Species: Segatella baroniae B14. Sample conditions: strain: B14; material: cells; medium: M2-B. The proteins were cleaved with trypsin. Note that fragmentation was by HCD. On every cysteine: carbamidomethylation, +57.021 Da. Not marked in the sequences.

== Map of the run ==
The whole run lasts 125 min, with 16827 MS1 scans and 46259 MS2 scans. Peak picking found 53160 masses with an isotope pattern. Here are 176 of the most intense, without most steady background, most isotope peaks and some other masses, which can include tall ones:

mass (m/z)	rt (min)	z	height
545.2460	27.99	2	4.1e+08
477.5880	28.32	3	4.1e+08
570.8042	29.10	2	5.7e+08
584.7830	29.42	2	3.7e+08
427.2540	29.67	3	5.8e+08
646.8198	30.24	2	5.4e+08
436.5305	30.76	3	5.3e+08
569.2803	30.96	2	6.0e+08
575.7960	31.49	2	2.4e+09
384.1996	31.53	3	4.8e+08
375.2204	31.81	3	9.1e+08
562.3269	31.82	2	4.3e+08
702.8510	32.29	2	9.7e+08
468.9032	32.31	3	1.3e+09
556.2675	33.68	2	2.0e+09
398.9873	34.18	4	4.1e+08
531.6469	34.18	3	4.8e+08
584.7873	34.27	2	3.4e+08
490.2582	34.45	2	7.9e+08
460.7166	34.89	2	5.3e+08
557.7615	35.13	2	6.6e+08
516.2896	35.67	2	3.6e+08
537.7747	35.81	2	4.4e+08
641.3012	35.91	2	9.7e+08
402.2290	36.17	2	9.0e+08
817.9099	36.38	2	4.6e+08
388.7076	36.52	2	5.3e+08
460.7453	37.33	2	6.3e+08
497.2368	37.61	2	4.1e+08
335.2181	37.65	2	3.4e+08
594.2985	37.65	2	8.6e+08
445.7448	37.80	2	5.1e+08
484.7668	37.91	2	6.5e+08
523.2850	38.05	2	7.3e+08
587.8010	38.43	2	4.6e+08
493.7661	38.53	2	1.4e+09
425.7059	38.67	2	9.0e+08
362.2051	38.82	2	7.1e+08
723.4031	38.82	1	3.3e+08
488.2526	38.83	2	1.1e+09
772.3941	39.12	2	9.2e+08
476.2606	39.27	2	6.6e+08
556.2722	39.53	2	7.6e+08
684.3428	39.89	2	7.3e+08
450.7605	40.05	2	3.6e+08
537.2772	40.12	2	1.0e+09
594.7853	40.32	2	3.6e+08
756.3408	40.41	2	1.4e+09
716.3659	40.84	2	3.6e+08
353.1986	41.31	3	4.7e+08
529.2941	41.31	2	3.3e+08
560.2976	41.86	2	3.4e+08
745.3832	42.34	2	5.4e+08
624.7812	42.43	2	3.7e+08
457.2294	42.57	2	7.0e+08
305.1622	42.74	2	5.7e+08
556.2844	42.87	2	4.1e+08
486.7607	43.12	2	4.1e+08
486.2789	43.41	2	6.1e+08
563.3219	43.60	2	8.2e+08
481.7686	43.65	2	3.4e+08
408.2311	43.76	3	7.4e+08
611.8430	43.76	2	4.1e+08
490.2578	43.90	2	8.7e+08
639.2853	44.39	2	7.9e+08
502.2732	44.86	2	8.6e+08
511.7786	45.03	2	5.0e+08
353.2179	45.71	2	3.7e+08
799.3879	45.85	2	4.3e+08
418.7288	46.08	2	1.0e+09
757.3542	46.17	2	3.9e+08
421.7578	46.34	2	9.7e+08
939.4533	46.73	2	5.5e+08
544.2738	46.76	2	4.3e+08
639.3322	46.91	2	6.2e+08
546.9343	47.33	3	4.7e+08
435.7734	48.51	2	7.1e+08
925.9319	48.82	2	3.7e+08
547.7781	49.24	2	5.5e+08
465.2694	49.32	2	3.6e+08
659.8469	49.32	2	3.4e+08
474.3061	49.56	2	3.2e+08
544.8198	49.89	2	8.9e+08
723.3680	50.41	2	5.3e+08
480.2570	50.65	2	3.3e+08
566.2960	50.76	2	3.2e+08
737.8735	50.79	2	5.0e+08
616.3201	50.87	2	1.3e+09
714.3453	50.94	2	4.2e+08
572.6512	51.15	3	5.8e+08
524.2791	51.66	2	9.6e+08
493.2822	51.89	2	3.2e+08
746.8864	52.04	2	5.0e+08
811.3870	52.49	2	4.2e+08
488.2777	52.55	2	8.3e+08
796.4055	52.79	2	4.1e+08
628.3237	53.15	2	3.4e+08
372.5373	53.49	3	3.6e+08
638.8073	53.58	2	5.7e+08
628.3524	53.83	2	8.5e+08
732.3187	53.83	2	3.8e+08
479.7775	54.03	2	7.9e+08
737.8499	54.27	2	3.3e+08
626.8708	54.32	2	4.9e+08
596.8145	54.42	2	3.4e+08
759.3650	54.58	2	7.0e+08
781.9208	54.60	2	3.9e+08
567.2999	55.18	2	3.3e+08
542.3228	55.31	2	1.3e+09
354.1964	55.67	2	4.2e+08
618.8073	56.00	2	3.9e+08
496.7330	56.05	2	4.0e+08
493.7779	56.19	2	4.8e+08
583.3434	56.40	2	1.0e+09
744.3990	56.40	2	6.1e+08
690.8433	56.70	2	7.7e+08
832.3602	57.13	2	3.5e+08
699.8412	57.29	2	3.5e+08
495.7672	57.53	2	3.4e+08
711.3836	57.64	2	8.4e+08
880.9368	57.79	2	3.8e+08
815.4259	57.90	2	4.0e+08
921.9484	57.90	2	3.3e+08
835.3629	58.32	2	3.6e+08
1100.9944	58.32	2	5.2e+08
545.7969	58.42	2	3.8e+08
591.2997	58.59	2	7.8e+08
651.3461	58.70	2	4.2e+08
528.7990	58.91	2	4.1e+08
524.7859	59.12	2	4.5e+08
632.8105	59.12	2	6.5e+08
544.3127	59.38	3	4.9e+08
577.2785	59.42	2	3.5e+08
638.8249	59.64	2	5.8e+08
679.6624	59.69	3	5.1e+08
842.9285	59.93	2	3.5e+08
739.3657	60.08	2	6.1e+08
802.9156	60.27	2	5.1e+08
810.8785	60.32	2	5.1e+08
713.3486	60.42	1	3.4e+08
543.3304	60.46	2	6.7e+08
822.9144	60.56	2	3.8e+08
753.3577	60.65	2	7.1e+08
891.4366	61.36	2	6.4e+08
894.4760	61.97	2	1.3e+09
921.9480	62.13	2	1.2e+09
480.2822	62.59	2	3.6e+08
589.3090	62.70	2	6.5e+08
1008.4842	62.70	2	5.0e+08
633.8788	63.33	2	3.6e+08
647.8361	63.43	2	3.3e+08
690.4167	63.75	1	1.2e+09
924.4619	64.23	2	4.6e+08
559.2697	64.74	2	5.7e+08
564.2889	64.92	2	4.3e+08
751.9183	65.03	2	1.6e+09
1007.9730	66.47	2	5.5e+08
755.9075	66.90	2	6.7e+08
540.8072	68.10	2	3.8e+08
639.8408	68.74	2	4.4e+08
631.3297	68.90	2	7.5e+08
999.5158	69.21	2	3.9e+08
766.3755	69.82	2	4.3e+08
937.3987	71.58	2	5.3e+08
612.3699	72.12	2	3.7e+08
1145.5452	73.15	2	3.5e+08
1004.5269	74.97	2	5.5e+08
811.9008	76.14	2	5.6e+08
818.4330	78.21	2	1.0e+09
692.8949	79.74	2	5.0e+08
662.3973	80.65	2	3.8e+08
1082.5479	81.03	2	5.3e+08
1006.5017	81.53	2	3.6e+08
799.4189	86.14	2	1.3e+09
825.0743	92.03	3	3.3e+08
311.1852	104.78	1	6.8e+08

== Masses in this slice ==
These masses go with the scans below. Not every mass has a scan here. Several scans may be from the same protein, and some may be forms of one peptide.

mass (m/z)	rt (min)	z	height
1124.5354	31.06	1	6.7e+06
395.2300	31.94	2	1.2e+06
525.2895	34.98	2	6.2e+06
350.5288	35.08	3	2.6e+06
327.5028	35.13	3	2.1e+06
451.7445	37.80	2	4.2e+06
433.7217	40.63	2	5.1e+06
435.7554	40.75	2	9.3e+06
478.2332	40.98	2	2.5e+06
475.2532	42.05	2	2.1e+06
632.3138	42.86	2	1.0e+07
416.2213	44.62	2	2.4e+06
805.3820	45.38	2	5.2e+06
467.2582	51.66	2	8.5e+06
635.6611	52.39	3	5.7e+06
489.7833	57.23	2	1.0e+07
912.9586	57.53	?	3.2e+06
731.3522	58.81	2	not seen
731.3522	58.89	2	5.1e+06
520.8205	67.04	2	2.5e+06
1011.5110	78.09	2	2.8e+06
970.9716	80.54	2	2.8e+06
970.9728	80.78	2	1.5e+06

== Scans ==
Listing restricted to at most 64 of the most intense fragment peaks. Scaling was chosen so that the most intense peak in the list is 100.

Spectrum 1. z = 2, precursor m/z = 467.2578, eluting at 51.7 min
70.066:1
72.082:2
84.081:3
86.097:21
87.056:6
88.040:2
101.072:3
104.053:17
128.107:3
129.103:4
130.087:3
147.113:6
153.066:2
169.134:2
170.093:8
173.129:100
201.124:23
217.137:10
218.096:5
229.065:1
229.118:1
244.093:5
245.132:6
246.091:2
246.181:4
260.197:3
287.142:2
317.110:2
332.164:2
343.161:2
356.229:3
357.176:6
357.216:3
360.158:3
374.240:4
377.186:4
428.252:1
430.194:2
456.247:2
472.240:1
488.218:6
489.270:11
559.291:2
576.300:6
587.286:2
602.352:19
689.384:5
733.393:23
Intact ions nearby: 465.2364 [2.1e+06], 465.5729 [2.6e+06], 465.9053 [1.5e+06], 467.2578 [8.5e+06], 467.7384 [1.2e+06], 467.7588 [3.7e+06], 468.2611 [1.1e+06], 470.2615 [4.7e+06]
Peptide candidates:
1) SLMLDQVK - high
Explained peaks:
147.113	y1
246.181	y2
374.240	y3
489.270	y4
602.352	y5
733.393	y6
201.124	b2
332.164	b3
129.103	y1-H2O
130.087	y1-NH3
356.229	y3-H2O
357.216	y3-NH3
472.240	y4-NH3
173.129	a2
217.137	internal-LM-CO
229.118	internal-LD
244.093	internal-DQ
245.132	internal-LM
343.161	internal-DQV
357.176	internal-LDQ
360.158	internal-MLD
456.247	internal-LDQV
488.218	internal-MLDQ
72.082	immonium V
84.081	immonium K-NH3
86.097	immonium L/I
88.040	immonium D
101.072	immonium Q
104.053	immonium M

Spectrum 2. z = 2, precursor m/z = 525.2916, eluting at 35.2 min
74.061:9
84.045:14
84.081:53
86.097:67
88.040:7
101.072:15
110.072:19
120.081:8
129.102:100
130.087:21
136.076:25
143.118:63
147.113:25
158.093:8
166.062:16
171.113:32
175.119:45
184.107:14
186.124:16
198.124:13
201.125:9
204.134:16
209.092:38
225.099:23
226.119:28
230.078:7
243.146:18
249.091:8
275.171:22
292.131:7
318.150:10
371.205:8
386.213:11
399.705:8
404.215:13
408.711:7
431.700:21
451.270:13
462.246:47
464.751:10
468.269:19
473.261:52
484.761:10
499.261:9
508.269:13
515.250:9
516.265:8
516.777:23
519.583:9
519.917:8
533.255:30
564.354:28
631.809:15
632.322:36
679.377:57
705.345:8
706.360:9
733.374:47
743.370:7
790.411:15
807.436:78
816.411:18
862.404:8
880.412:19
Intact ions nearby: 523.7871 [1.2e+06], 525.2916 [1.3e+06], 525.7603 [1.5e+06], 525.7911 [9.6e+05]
Peptide candidates:
1) NKQDIYLR - high
Explained peaks:
175.119	y1
451.270	y3
564.354	y4
679.377	y5
807.436	y6
468.269	y7²⁺
243.146	b2
371.205	b3
158.093	y1-NH3
790.411	y6-NH3
226.119	b2-NH3
516.777	precursor-NH3²⁺
84.045	immonium Q-NH3
84.081	immonium K-NH3
86.097	immonium L/I
88.040	immonium D
101.072	immonium Q
136.076	immonium Y
Likely co-fragmented peptide: GLM(ox)TVEEAGK/2 at m/z 525.76, with y1 147.113, b2 171.113, y2 204.134, y3 275.171, b3 318.150, y4 404.215, y5 533.255, y6 632.322, y7 733.374, y8 880.412

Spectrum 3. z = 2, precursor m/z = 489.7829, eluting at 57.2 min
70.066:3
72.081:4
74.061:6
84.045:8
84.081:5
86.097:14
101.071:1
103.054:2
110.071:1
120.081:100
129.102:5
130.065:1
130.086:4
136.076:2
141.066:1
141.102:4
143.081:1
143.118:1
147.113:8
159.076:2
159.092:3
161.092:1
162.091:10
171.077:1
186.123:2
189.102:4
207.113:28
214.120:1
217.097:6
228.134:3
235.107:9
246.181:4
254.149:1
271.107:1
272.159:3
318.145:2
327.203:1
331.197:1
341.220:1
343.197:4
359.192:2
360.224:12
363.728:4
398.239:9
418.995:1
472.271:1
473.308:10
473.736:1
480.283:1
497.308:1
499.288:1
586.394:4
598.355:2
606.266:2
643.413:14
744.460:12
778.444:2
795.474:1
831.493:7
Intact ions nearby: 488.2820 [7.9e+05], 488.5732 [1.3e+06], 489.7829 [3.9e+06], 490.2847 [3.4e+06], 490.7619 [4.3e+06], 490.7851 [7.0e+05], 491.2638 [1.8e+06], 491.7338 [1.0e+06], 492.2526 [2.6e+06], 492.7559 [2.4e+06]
Peptide candidates:
1) FSTGLINVK - high
Explained peaks:
147.113	y1
246.181	y2
360.224	y3
473.308	y4
586.394	y5
643.413	y6
744.460	y7
831.493	y8
235.107	b2
129.102	y1-H2O
130.086	y1-NH3
343.197	y3-NH3
363.728	y7-H2O²⁺
217.097	b2-H2O
318.145	b3-H2O
207.113	a2
141.066	internal-TG-H2O
159.076	internal-TG
186.123	internal-NV-CO
214.120	internal-NV
228.134	internal-IN
254.149	internal-TGL-H2O
272.159	internal-TGL
327.203	internal-INV
341.220	internal-LIN
359.192	internal-STGL
398.239	internal-GLIN
72.081	immonium V
74.061	immonium T
84.081	immonium K-NH3
86.097	immonium L/I
120.081	immonium F

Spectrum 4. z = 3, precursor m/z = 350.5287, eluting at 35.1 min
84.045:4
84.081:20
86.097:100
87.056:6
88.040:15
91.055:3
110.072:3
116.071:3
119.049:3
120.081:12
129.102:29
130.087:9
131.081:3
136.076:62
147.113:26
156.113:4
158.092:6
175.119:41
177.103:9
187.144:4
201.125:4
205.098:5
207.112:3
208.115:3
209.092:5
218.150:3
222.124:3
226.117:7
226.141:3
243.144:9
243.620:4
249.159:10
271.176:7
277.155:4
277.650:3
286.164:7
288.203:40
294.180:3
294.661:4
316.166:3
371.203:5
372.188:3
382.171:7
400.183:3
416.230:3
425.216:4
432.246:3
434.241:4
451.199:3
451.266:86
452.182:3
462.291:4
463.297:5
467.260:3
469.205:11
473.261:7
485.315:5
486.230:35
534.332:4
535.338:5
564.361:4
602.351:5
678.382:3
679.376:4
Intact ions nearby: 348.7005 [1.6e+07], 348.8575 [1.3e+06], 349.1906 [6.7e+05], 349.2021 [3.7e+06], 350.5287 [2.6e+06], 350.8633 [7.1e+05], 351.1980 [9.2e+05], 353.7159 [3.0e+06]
Same neutral mass as scan 2, at another charge and at about the same time. Shared peaks include that scan's b2, b3, y1, y3 and y5.
Peptide candidates:
1) NKQDIYLR - high
Explained peaks:
175.119	y1
288.203	y2
451.266	y3
679.376	y5
243.144	b2
371.203	b3
486.230	b4
243.620	b4²⁺
158.092	y1-NH3
271.176	y2-NH3
434.241	y3-NH3
226.117	b2-NH3
177.103	b3-H2O²⁺
469.205	b4-NH3
87.056	a1
249.159	internal-IY-CO
277.155	internal-IY
372.188	internal-KQD
84.045	immonium Q-NH3
84.081	immonium K-NH3
86.097	immonium L/I
88.040	immonium D
136.076	immonium Y

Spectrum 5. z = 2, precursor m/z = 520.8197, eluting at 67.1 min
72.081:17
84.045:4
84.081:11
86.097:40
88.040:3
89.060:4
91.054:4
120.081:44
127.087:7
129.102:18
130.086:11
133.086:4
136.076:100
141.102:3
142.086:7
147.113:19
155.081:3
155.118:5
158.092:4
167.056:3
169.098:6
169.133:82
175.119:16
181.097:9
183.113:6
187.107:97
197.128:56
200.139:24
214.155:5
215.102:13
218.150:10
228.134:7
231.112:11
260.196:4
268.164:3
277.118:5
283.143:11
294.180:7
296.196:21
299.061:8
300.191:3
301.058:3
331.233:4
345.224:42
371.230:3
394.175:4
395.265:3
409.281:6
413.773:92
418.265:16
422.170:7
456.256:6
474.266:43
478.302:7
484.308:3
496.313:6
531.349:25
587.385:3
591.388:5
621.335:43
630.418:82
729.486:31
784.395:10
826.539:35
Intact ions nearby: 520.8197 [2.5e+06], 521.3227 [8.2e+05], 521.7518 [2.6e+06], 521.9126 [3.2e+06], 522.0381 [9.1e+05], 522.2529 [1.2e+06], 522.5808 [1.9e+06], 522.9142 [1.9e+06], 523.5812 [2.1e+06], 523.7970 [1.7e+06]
Peptide candidates:
1) DVPVVLSLAK - high
Explained peaks:
147.113	y1
218.150	y2
331.233	y3
418.265	y4
531.349	y5
630.418	y6
729.486	y7
826.539	y8
413.773	y8²⁺
215.102	b2
129.102	y1-H2O
130.086	y1-NH3
200.139	y2-H2O
88.040	a1
187.107	a2
169.133	internal-VP-CO
197.128	internal-VP
296.196	internal-VPV
300.191	internal-VLS
395.265	internal-VPVV
409.281	internal-PVVL
496.313	internal-PVVLS
72.081	immonium V
84.081	immonium K-NH3
86.097	immonium L/I

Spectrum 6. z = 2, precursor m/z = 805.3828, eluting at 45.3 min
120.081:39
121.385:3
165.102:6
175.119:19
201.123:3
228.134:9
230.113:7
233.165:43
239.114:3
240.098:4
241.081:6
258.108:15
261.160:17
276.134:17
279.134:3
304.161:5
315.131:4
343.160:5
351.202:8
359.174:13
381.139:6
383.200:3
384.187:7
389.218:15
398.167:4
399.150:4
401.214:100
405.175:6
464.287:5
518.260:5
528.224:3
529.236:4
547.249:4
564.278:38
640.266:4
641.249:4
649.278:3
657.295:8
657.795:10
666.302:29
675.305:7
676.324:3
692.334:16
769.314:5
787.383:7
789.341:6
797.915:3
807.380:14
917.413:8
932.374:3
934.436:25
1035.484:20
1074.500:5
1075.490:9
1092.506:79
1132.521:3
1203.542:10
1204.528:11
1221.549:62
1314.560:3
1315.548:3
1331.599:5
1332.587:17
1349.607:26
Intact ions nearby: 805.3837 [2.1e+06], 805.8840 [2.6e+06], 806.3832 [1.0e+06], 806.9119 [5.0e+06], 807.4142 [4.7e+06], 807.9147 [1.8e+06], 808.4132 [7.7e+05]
Peptide candidates:
1) LFQEGTQNQYPER - high
Explained peaks:
175.119	y1
304.161	y2
401.214	y3
564.278	y4
692.334	y5
934.436	y7
1035.484	y8
1092.506	y9
1221.549	y10
1349.607	y11
675.305	y11²⁺
261.160	b2
389.218	b3
518.260	b4
676.324	b6
383.200	y3-H2O
384.187	y3-NH3
547.249	y4-NH3
917.413	y7-NH3
1074.500	y9-H2O
1203.542	y10-H2O
1204.528	y10-NH3
1331.599	y11-H2O
1332.587	y11-NH3
666.302	y11-H2O²⁺
233.165	a2
230.113	internal-TQ
240.098	internal-QE-H2O
258.108	internal-QE
276.134	internal-FQ
315.131	internal-QEG
405.175	internal-FQE
120.081	immonium F

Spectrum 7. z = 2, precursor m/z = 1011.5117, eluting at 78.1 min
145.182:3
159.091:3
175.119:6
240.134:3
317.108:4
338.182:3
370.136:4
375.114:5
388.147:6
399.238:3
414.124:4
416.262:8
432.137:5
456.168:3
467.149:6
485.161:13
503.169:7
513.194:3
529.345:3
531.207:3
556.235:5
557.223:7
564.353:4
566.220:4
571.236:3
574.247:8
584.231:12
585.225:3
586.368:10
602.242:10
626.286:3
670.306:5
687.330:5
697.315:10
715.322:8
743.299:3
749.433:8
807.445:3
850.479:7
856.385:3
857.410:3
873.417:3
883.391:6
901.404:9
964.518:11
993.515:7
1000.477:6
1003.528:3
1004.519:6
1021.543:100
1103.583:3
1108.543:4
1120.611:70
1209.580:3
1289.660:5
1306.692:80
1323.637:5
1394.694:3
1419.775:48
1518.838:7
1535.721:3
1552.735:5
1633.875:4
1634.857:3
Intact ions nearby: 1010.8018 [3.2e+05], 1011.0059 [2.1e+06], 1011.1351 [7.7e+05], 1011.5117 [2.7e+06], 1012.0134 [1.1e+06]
Peptide candidates:
1) AGSGDDVLWVGNTYGLGALR selected as M+1 - high
Explained peaks:
175.119	y1
416.262	y4
529.345	y5
586.368	y6
749.433	y7
850.479	y8
964.518	y9
1021.543	y10
1120.611	y11
1306.692	y12
1419.775	y13
1518.838	y14
1633.875	y15
388.147	b5
503.169	b6
602.242	b7
715.322	b8
901.404	b9
1000.477	b10
399.238	y4-NH3
1003.528	y10-H2O
1004.519	y10-NH3
1103.583	y11-NH3
1289.660	y12-NH3
370.136	b5-H2O
485.161	b6-H2O
584.231	b7-H2O
697.315	b8-H2O
883.391	b9-H2O
574.247	a7
687.330	a8
873.417	a9
317.108	internal-GSGD
375.114	internal-SGDD
159.091	immonium W

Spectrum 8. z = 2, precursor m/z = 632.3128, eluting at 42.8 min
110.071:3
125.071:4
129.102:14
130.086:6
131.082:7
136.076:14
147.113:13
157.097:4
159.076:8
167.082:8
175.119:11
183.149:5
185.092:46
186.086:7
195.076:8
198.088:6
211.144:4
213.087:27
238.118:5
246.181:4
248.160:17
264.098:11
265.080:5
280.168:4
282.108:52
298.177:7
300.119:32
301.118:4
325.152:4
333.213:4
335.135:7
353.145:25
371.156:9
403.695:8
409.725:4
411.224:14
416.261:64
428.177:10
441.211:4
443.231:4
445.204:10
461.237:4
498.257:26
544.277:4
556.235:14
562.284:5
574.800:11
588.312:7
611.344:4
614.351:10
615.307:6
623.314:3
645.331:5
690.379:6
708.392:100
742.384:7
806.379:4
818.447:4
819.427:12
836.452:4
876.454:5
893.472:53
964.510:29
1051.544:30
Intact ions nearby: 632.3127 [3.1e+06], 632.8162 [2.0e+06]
Peptide candidates:
1) DPSAGQPLSYTK - high
Explained peaks:
147.113	y1
248.160	y2
411.224	y3
498.257	y4
611.344	y5
708.392	y6
836.452	y7
893.472	y8
964.510	y9
1051.544	y10
574.800	y11²⁺
213.087	b2
300.119	b3
371.156	b4
428.177	b5
556.235	b6
129.102	y1-H2O
130.086	y1-NH3
690.379	y6-H2O
818.447	y7-H2O
819.427	y7-NH3
409.725	y7-H2O²⁺
876.454	y8-NH3
195.076	b2-H2O
282.108	b3-H2O
353.145	b4-H2O
185.092	a2
623.314	precursor-H2O²⁺
131.082	internal-SA-CO
159.076	internal-SA
183.149	internal-PL-CO
186.086	internal-GQ
211.144	internal-PL
280.168	internal-PLS-H2O
298.177	internal-PLS
441.211	internal-PSAGQ
461.237	internal-PLSY
562.284	internal-PLSYT
136.076	immonium Y

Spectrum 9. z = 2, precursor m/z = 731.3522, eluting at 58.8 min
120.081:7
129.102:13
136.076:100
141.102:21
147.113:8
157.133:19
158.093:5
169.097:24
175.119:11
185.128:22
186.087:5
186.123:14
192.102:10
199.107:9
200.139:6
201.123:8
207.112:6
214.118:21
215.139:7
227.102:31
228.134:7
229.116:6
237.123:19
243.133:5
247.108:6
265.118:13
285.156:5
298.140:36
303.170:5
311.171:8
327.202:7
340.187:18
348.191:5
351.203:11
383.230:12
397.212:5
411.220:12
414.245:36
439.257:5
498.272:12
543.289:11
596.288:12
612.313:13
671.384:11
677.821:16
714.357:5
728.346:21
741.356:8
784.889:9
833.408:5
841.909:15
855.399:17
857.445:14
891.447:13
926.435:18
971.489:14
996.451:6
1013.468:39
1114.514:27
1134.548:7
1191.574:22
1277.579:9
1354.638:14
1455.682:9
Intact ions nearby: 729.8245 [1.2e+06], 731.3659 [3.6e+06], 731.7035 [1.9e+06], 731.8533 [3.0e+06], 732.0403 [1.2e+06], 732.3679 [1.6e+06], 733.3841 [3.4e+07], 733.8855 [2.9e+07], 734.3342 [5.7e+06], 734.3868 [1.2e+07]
Peptide candidates:
1) LAYTSANENFGFK - high
Explained peaks:
147.113	y1
351.203	y3
498.272	y4
612.313	y5
741.356	y6
855.399	y7
926.435	y8
1013.468	y9
1114.514	y10
1277.579	y11
185.128	b2
348.191	b3
129.102	y1-H2O
157.133	a2
120.081	immonium F
136.076	immonium Y
Likely co-fragmented peptide: APEIVNLTYGYNGEKEPAAR/3 at m/z 731.37, with b2 169.097, y1 175.119, b3 298.140, y4 414.245, y5 543.289, y6 671.384, y8 857.445, y9 971.489, y10 1134.548, y11 1191.574, y12 1354.638, y13 1455.682

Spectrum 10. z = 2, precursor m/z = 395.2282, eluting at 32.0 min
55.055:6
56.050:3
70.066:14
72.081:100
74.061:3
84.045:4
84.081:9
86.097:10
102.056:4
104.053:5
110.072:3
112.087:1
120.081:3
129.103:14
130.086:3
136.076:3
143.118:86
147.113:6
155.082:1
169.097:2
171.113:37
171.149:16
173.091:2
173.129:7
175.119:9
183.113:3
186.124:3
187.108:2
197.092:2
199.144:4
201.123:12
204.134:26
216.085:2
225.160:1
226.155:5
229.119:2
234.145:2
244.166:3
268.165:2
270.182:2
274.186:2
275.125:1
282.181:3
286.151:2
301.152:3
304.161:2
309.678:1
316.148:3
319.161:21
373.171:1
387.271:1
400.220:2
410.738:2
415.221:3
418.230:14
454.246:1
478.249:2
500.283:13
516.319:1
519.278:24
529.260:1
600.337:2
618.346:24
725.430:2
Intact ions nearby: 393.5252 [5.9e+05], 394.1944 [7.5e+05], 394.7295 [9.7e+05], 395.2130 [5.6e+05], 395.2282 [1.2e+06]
Peptide candidates:
1) AVVTVDGK selected as M+1 - high
Explained peaks:
147.113	y1
204.134	y2
319.161	y3
418.230	y4
519.278	y5
618.346	y6
309.678	y6²⁺
171.113	b2
270.182	b3
129.103	y1-H2O
130.086	y1-NH3
186.124	y2-H2O
187.108	y2-NH3
301.152	y3-H2O
400.220	y4-H2O
600.337	y6-H2O
143.118	a2
171.149	internal-VV-CO
173.129	internal-VT-CO
183.113	internal-VT-H2O
199.144	internal-VV
201.123	internal-VT
316.148	internal-TVD
373.171	internal-TVDG
415.221	internal-VTVD
72.081	immonium V
74.061	immonium T
84.081	immonium K-NH3

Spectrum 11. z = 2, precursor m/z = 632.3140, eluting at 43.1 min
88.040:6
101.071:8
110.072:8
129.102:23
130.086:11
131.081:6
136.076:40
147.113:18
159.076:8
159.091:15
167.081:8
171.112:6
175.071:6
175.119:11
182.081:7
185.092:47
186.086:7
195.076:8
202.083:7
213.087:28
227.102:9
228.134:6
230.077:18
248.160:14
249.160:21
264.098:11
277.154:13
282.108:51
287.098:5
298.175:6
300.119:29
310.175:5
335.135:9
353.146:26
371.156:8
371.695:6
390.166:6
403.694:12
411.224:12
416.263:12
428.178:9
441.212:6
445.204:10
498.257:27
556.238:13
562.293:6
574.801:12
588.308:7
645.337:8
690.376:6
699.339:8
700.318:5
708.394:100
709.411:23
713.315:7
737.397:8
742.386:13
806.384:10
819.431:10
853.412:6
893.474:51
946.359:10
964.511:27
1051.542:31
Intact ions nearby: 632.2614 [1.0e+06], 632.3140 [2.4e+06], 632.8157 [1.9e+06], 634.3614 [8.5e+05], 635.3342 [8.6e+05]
The same precursor as scan 8 and at about the same time. Shared peaks include scan 8's y2, y3, y4, y6, y8, y9, y10 and y11²⁺.
Peptide candidates:
1) DPSAGQPLSYTK - high
Explained peaks:
147.113	y1
248.160	y2
411.224	y3
498.257	y4
708.394	y6
893.474	y8
964.511	y9
1051.542	y10
574.801	y11²⁺
213.087	b2
300.119	b3
371.156	b4
428.178	b5
556.238	b6
853.412	b9
129.102	y1-H2O
130.086	y1-NH3
690.376	y6-H2O
819.431	y7-NH3
195.076	b2-H2O
282.108	b3-H2O
353.146	b4-H2O
88.040	a1
185.092	a2
131.081	internal-SA-CO
159.076	internal-SA
186.086	internal-GQ
298.175	internal-PLS
441.212	internal-PSAGQ
101.071	immonium Q
136.076	immonium Y

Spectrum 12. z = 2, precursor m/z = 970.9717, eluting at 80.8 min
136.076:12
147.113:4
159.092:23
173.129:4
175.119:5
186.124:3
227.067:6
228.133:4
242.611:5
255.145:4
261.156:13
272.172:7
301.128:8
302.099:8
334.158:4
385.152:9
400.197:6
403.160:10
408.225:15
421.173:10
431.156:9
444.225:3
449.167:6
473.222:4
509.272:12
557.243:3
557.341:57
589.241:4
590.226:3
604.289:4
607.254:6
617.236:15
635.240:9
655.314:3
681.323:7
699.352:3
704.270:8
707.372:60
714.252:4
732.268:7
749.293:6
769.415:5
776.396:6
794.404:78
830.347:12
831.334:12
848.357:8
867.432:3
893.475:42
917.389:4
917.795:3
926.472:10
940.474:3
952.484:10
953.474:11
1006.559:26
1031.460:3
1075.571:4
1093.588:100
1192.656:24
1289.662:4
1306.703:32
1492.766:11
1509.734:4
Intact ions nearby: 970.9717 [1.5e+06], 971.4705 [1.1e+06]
Peptide candidates:
1) EDGFWNVSLVSPTTFGGK - high
Explained peaks:
147.113	y1
261.156	y3
408.225	y4
509.272	y5
707.372	y7
794.404	y8
893.475	y9
1006.559	y10
1093.588	y11
1192.656	y12
1306.703	y13
302.099	b3
449.167	b4
635.240	b5
749.293	b6
848.357	b7
186.124	y2-H2O
776.396	y8-H2O
1075.571	y11-H2O
227.067	b2-H2O
431.156	b4-H2O
617.236	b5-H2O
732.268	b6-NH3
830.347	b7-H2O
831.334	b7-NH3
917.389	b8-H2O
421.173	a4
607.254	a5
301.128	internal-WN
334.158	internal-FW
400.197	internal-WNV
159.092	immonium W

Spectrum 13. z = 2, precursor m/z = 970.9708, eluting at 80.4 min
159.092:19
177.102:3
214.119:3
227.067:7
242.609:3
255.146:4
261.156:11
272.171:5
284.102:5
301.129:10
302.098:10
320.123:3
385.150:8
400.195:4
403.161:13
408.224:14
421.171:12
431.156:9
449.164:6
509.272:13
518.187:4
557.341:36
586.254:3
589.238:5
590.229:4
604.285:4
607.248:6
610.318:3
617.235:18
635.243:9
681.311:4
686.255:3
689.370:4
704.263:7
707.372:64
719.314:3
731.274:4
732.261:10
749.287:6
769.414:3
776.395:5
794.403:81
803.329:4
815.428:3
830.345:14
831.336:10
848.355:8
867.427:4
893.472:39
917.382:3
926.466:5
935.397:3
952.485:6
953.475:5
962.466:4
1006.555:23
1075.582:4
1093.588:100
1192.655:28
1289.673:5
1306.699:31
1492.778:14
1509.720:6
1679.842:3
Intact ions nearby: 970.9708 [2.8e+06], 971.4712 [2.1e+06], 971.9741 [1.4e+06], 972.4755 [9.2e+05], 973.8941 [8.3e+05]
Same precursor as scan 12 and at about the same time. The peaks in common include that scan's y5, y7, y8, y9, y10, y11, y12 and y13.
Peptide candidates:
1) EDGFWNVSLVSPTTFGGK - high
Explained peaks:
261.156	y3
408.224	y4
509.272	y5
610.318	y6
707.372	y7
794.403	y8
893.472	y9
1006.555	y10
1093.588	y11
1192.655	y12
1306.699	y13
1492.778	y14
302.098	b3
449.164	b4
635.243	b5
749.287	b6
848.355	b7
776.395	y8-H2O
1075.582	y11-H2O
1289.673	y13-NH3
1679.842	y16-NH3
227.067	b2-H2O
431.156	b4-H2O
617.235	b5-H2O
731.274	b6-H2O
732.261	b6-NH3
830.345	b7-H2O
831.336	b7-NH3
917.382	b8-H2O
421.171	a4
607.248	a5
962.466	precursor-NH3²⁺
214.119	internal-NV
301.129	internal-WN
320.123	internal-DGF
400.195	internal-WNV
159.092	immonium W

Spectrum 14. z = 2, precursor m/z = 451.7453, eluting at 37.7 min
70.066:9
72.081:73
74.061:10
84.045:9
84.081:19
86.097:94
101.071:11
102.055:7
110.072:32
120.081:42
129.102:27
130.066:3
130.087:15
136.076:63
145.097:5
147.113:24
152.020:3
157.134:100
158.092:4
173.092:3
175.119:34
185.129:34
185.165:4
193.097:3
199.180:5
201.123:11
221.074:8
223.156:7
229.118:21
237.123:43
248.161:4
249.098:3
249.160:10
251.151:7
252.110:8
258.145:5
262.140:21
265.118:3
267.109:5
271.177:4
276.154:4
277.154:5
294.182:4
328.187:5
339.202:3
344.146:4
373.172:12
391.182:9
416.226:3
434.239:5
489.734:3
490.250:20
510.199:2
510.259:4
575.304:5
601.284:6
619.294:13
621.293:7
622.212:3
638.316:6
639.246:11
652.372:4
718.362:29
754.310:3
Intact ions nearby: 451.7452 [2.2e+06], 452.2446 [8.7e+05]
Peptide candidates:
1) AIVEVEDK - high
Explained peaks:
147.113	y1
262.140	y2
391.182	y3
490.250	y4
619.294	y5
718.362	y6
416.226	y7²⁺
185.129	b2
129.102	y1-H2O
130.087	y1-NH3
373.172	y3-H2O
601.284	y5-H2O
157.134	a2
201.123	internal-VE-CO
229.118	internal-VE
328.187	internal-VEV
344.146	internal-VED
72.081	immonium V
84.045	immonium E-H2O
84.081	immonium K-NH3
86.097	immonium L/I
102.055	immonium E

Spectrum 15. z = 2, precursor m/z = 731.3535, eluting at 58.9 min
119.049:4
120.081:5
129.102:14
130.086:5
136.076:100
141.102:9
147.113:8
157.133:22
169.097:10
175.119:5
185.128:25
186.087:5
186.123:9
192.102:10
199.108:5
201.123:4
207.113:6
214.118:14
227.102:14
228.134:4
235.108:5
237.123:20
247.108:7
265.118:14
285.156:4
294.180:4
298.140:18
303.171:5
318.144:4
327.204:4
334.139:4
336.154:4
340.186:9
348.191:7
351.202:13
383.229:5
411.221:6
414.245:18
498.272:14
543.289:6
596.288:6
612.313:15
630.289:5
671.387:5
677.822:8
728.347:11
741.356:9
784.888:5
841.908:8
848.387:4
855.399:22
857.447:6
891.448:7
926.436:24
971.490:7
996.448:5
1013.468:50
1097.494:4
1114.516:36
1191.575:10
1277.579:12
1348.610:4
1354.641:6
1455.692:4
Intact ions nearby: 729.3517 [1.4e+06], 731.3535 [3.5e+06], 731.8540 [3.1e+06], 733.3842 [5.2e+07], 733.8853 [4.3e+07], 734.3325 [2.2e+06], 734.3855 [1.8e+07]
The same precursor as scan 9 and at about the same time. Recurring here: scan 9's y4, y5, y6, y7, y8, y9, y10 and y11.
Peptide candidates:
1) LAYTSANENFGFK - high
Explained peaks:
147.113	y1
294.180	y2
351.202	y3
498.272	y4
612.313	y5
741.356	y6
855.399	y7
926.436	y8
1013.468	y9
1114.516	y10
1277.579	y11
1348.610	y12
185.128	b2
348.191	b3
129.102	y1-H2O
130.086	y1-NH3
996.448	y9-NH3
1097.494	y10-NH3
630.289	y11-H2O²⁺
157.133	a2
186.087	internal-AN
207.113	internal-AY-CO
235.108	internal-AY
237.123	internal-YT-CO
247.108	internal-YT-H2O
265.118	internal-YT
318.144	internal-AYT-H2O
336.154	internal-AYT
120.081	immonium F
136.076	immonium Y
Likely co-fragmented peptide: APEIVNLTYGYNGEKEPAAR/3 at m/z 731.37, with b2 169.097, y1 175.119, b3 298.140, b4 411.221, y4 414.245, y5 543.289, y6 671.387, y8 857.447, y9 971.490, y11 1191.575, y12 1354.641, y13 1455.692

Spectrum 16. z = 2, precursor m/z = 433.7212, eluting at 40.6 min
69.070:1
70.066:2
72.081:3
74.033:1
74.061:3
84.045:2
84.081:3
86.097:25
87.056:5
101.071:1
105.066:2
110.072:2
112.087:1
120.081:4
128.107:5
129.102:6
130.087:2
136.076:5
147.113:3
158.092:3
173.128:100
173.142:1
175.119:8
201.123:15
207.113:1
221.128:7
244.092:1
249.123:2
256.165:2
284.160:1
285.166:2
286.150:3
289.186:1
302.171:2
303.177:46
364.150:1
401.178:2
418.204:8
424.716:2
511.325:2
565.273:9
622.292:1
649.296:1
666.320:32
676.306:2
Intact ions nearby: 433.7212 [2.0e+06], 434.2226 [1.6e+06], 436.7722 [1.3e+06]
Peptide candidates:
1) SITFDQR - high
Explained peaks:
175.119	y1
303.177	y2
418.204	y3
565.273	y4
666.320	y5
201.123	b2
302.171	b3
158.092	y1-NH3
285.166	y2-H2O
286.150	y2-NH3
401.178	y3-NH3
649.296	y5-NH3
284.160	b3-H2O
173.128	a2
424.716	precursor-H2O²⁺
221.128	internal-TF-CO
244.092	internal-DQ
249.123	internal-TF
364.150	internal-TFD
74.061	immonium T
84.045	immonium Q-NH3
86.097	immonium L/I
101.071	immonium Q
112.087	immonium R-NH3
120.081	immonium F

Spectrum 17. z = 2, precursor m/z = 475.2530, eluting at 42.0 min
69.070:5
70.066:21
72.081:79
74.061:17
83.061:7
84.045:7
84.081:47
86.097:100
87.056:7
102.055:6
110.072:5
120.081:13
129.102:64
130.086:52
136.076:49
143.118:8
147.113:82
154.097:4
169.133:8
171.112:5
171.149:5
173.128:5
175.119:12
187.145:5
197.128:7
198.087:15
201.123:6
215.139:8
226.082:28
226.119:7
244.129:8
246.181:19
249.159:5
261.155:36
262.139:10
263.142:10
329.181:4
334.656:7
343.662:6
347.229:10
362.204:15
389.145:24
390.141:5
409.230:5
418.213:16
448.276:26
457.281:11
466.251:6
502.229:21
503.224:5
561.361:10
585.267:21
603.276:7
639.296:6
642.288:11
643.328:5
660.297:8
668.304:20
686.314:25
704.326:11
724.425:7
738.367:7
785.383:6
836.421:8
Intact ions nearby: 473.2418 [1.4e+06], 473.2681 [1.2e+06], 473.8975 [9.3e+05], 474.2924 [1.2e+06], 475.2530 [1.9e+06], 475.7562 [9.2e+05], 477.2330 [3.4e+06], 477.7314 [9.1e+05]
Compared with scan 1, this peptide measures about 15.99 Da heavier. Recurring here: that scan's b2, y1 and y2.
Peptide candidates:
1) SLM(ox)LDQVK - fairly high
Explained peaks:
147.113	y1
246.181	y2
201.123	b2
704.326	b6
129.102	y1-H2O
130.086	y1-NH3
686.314	b6-H2O
785.383	b7-H2O
173.128	a2
466.251	precursor-H2O²⁺
72.081	immonium V
84.045	immonium Q-NH3
84.081	immonium K-NH3
86.097	immonium L/I

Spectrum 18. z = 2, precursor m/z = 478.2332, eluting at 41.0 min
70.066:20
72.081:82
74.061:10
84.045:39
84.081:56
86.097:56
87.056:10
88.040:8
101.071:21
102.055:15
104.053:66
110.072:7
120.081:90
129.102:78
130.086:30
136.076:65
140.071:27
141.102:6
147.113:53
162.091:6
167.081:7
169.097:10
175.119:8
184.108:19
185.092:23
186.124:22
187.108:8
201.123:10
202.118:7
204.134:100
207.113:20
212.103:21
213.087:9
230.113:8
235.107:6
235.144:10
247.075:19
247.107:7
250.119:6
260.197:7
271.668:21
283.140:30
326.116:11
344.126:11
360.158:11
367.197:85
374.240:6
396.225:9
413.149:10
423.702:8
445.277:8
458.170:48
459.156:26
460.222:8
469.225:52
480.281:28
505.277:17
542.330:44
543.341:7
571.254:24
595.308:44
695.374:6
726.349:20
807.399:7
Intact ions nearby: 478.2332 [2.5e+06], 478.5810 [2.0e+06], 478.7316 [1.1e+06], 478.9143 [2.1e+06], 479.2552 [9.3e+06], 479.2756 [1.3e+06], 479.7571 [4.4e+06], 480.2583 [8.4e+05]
Peptide candidates:
1) QTMDIYGK - high
Explained peaks:
147.113	y1
204.134	y2
367.197	y3
480.281	y4
595.308	y5
726.349	y6
230.113	b2
129.102	y1-H2O
130.086	y1-NH3
186.124	y2-H2O
187.108	y2-NH3
212.103	b2-H2O
213.087	b2-NH3
344.126	b3-NH3
458.170	b4-H2O
459.156	b4-NH3
571.254	b5-H2O
101.071	a1
202.118	a2
469.225	precursor-H2O²⁺
247.075	internal-MD
360.158	internal-MDI
74.061	immonium T
84.045	immonium Q-NH3
84.081	immonium K-NH3
86.097	immonium L/I
88.040	immonium D
104.053	immonium M
136.076	immonium Y

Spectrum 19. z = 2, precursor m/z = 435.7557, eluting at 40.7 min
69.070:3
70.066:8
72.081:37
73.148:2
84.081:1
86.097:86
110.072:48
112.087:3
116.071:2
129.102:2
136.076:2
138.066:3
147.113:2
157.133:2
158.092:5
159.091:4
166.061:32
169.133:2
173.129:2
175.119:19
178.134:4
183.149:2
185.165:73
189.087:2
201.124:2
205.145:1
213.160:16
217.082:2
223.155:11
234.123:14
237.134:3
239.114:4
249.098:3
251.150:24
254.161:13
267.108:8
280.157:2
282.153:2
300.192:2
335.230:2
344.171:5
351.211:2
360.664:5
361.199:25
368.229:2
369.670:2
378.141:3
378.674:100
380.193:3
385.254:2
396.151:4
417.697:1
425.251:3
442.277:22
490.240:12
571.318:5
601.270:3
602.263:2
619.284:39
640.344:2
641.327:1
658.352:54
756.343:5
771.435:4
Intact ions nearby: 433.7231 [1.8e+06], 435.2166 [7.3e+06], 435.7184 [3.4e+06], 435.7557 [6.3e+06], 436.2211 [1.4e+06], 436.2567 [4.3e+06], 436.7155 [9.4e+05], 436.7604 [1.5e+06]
Peptide candidates:
1) VISEGPLR - high
Explained peaks:
175.119	y1
385.254	y3
442.277	y4
571.318	y5
658.352	y6
771.435	y7
213.160	b2
300.192	b3
158.092	y1-NH3
368.229	y3-NH3
425.251	y4-NH3
640.344	y6-H2O
641.327	y6-NH3
185.165	a2
173.129	internal-IS-CO
189.087	internal-SE-CO
201.124	internal-IS
217.082	internal-SE
70.066	immonium P
72.081	immonium V
86.097	immonium L/I
112.087	immonium R-NH3

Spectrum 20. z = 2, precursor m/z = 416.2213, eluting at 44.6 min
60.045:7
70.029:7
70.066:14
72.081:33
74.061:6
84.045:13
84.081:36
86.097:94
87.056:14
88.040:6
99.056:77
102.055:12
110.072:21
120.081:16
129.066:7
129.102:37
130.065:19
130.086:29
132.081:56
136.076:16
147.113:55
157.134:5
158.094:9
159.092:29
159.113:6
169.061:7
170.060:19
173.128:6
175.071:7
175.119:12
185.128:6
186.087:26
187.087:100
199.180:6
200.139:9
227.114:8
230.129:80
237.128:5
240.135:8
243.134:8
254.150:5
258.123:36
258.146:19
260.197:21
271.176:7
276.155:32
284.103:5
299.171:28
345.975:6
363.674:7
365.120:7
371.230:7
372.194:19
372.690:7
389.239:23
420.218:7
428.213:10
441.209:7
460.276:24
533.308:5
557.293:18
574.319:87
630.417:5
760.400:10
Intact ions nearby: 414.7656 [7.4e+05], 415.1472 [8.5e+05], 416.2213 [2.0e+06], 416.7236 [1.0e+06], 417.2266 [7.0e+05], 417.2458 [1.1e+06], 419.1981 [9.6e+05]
Peptide candidates:
1) AWNALEK - high
Explained peaks:
147.113	y1
276.155	y2
389.239	y3
460.276	y4
574.319	y5
760.400	y6
258.123	b2
129.102	y1-H2O
130.086	y1-NH3
258.146	y2-H2O
371.230	y3-H2O
557.293	y5-NH3
372.194	y6-NH3²⁺
230.129	a2
157.134	internal-AL-CO
158.094	internal-NA-CO
185.128	internal-AL
186.087	internal-NA
243.134	internal-LE
299.171	internal-NAL
428.213	internal-NALE
84.045	immonium E-H2O
84.081	immonium K-NH3
86.097	immonium L/I
87.056	immonium N
102.055	immonium E
159.092	immonium W

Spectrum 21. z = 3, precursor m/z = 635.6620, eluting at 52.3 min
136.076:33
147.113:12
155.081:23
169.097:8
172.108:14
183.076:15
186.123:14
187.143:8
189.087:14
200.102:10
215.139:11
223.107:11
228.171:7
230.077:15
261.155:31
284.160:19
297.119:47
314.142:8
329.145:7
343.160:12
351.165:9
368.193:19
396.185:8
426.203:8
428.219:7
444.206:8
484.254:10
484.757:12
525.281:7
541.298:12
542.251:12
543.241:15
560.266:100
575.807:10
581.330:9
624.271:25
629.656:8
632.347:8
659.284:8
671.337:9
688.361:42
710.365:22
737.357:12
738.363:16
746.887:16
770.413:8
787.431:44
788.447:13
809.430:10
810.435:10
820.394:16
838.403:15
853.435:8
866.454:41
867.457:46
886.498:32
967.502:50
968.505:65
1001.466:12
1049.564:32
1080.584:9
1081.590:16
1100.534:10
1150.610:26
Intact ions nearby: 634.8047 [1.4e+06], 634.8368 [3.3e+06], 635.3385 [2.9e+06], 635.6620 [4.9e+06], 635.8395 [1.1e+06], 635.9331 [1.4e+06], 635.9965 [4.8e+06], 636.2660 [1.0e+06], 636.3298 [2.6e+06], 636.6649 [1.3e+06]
Peptide candidates:
1) QANVNDLTYVVKPSDNK - high
Explained peaks:
147.113	y1
261.155	y2
560.266	y5
688.361	y6
787.431	y7
886.498	y8
1049.564	y9
525.281	y9²⁺
1150.610	y10
575.807	y10²⁺
632.347	y11²⁺
746.887	y13²⁺
853.435	y15²⁺
200.102	b2
314.142	b3
223.107	y4-H2O²⁺
542.251	y5-H2O
543.241	y5-NH3
671.337	y6-NH3
738.363	y13-NH3²⁺
183.076	b2-NH3
297.119	b3-NH3
396.185	b4-NH3
624.271	b6-H2O
737.357	b7-H2O
838.403	b8-H2O
1001.466	b9-H2O
1100.534	b10-H2O
172.108	a2
629.656	precursor-H2O³⁺
187.143	internal-LT-CO
215.139	internal-LT
228.171	internal-VK
230.077	internal-ND
329.145	internal-VND
343.160	internal-NDL
444.206	internal-NDLT
136.076	immonium Y
Likely co-fragmented peptide: STITGVEMFRK/2 at m/z 634.84, with b2 189.087, y5 710.365, y6 809.430, y7 866.454, y8 967.502, y9 1080.584

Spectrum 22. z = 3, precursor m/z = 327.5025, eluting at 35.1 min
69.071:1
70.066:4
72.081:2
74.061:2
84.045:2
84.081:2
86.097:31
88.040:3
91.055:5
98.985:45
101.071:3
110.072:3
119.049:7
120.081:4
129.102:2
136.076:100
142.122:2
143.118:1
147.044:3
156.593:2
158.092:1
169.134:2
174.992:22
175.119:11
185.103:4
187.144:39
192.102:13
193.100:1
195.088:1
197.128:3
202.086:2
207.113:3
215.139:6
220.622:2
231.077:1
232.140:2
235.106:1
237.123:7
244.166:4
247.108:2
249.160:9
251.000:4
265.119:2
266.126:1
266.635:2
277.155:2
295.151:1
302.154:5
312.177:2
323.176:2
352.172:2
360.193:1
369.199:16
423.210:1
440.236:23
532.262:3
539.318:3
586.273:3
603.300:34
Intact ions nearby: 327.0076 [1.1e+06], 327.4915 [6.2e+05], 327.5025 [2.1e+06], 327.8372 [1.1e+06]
Peptide candidates:
1) YTIYAGHR - high
Explained peaks:
175.119	y1
312.177	y2
156.593	y2²⁺
369.199	y3
185.103	y3²⁺
440.236	y4
220.622	y4²⁺
603.300	y5
302.154	y5²⁺
265.119	b2
158.092	y1-NH3
295.151	y2-NH3
352.172	y3-NH3
423.210	y4-NH3
586.273	y5-NH3
247.108	b2-H2O
360.193	b3-H2O
237.123	a2
187.144	internal-TI-CO
195.088	internal-GH
197.128	internal-TI-H2O
207.113	internal-YA-CO
215.139	internal-TI
235.106	internal-YA
249.160	internal-IY-CO
266.126	internal-AGH
277.155	internal-IY
74.061	immonium T
86.097	immonium L/I
110.072	immonium H
136.076	immonium Y

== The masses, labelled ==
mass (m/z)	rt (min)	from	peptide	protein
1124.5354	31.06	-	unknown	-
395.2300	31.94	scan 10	AVVTVDGK selected as M+1	Uncharacterized protein (D8DWH1)
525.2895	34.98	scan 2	NKQDIYLR	Uncharacterized protein (D8DWH1)
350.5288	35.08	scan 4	NKQDIYLR	Uncharacterized protein (D8DWH1)
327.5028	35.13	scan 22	YTIYAGHR	Uncharacterized protein (D8DWH1)
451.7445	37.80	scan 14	AIVEVEDK	Uncharacterized protein (D8DWH1)
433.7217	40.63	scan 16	SITFDQR	Uncharacterized protein (D8DWH1)
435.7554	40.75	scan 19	VISEGPLR	Uncharacterized protein (D8DWH1)
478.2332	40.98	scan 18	QTMDIYGK	Uncharacterized protein (D8DWH1)
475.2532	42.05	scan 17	SLM(ox)LDQVK	Uncharacterized protein (D8DWH1)
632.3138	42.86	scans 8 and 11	DPSAGQPLSYTK	Glycosyl hydrolase, family 88 (D8DYU0)
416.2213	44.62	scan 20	AWNALEK	Glycosyl hydrolase, family 88 (D8DYU0)
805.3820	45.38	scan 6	LFQEGTQNQYPER	Uncharacterized protein (D8DWH1)
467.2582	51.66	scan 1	SLMLDQVK	Uncharacterized protein (D8DWH1)
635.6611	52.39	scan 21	QANVNDLTYVVKPSDNK	Uncharacterized protein (D8DWH1)
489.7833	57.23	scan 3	FSTGLINVK	Uncharacterized protein (D8DWH1)
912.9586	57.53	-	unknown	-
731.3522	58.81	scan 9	LAYTSANENFGFK	Uncharacterized protein (D8DWH1)
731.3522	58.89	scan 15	LAYTSANENFGFK	Uncharacterized protein (D8DWH1)
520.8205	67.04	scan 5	DVPVVLSLAK	Uncharacterized protein (D8DWH1)
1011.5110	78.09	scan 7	AGSGDDVLWVGNTYGLGALR selected as M+1	Uncharacterized protein (D8DWH1)
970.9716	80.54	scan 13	EDGFWNVSLVSPTTFGGK	Glycosyl hydrolase, family 88 (D8DYU0)
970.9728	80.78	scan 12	EDGFWNVSLVSPTTFGGK	Glycosyl hydrolase, family 88 (D8DYU0)

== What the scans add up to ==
- Scans 1, 2, 3, 4, 5, 6, 7, 9, 10, 14, 15, 16, 17, 18, 19, 21 and 22: 14 peptides of Uncharacterized protein (PBR_2004, D8DWH1, Segatella baroniae). These scans cover residues 38-47, 54-61, 97-109, 126-140, 170-177, 198-217, 224-231, 237-252, 269-276, 293-301, 350-366 and 371-383 of its 408 residues.
- Scans 8, 11, 12, 13 and 20: 3 peptides of Glycosyl hydrolase, family 88 (PBR_2585, D8DYU0, Segatella baroniae). These scans cover residues 263-280, 313-319 and 337-348 of its 375 residues.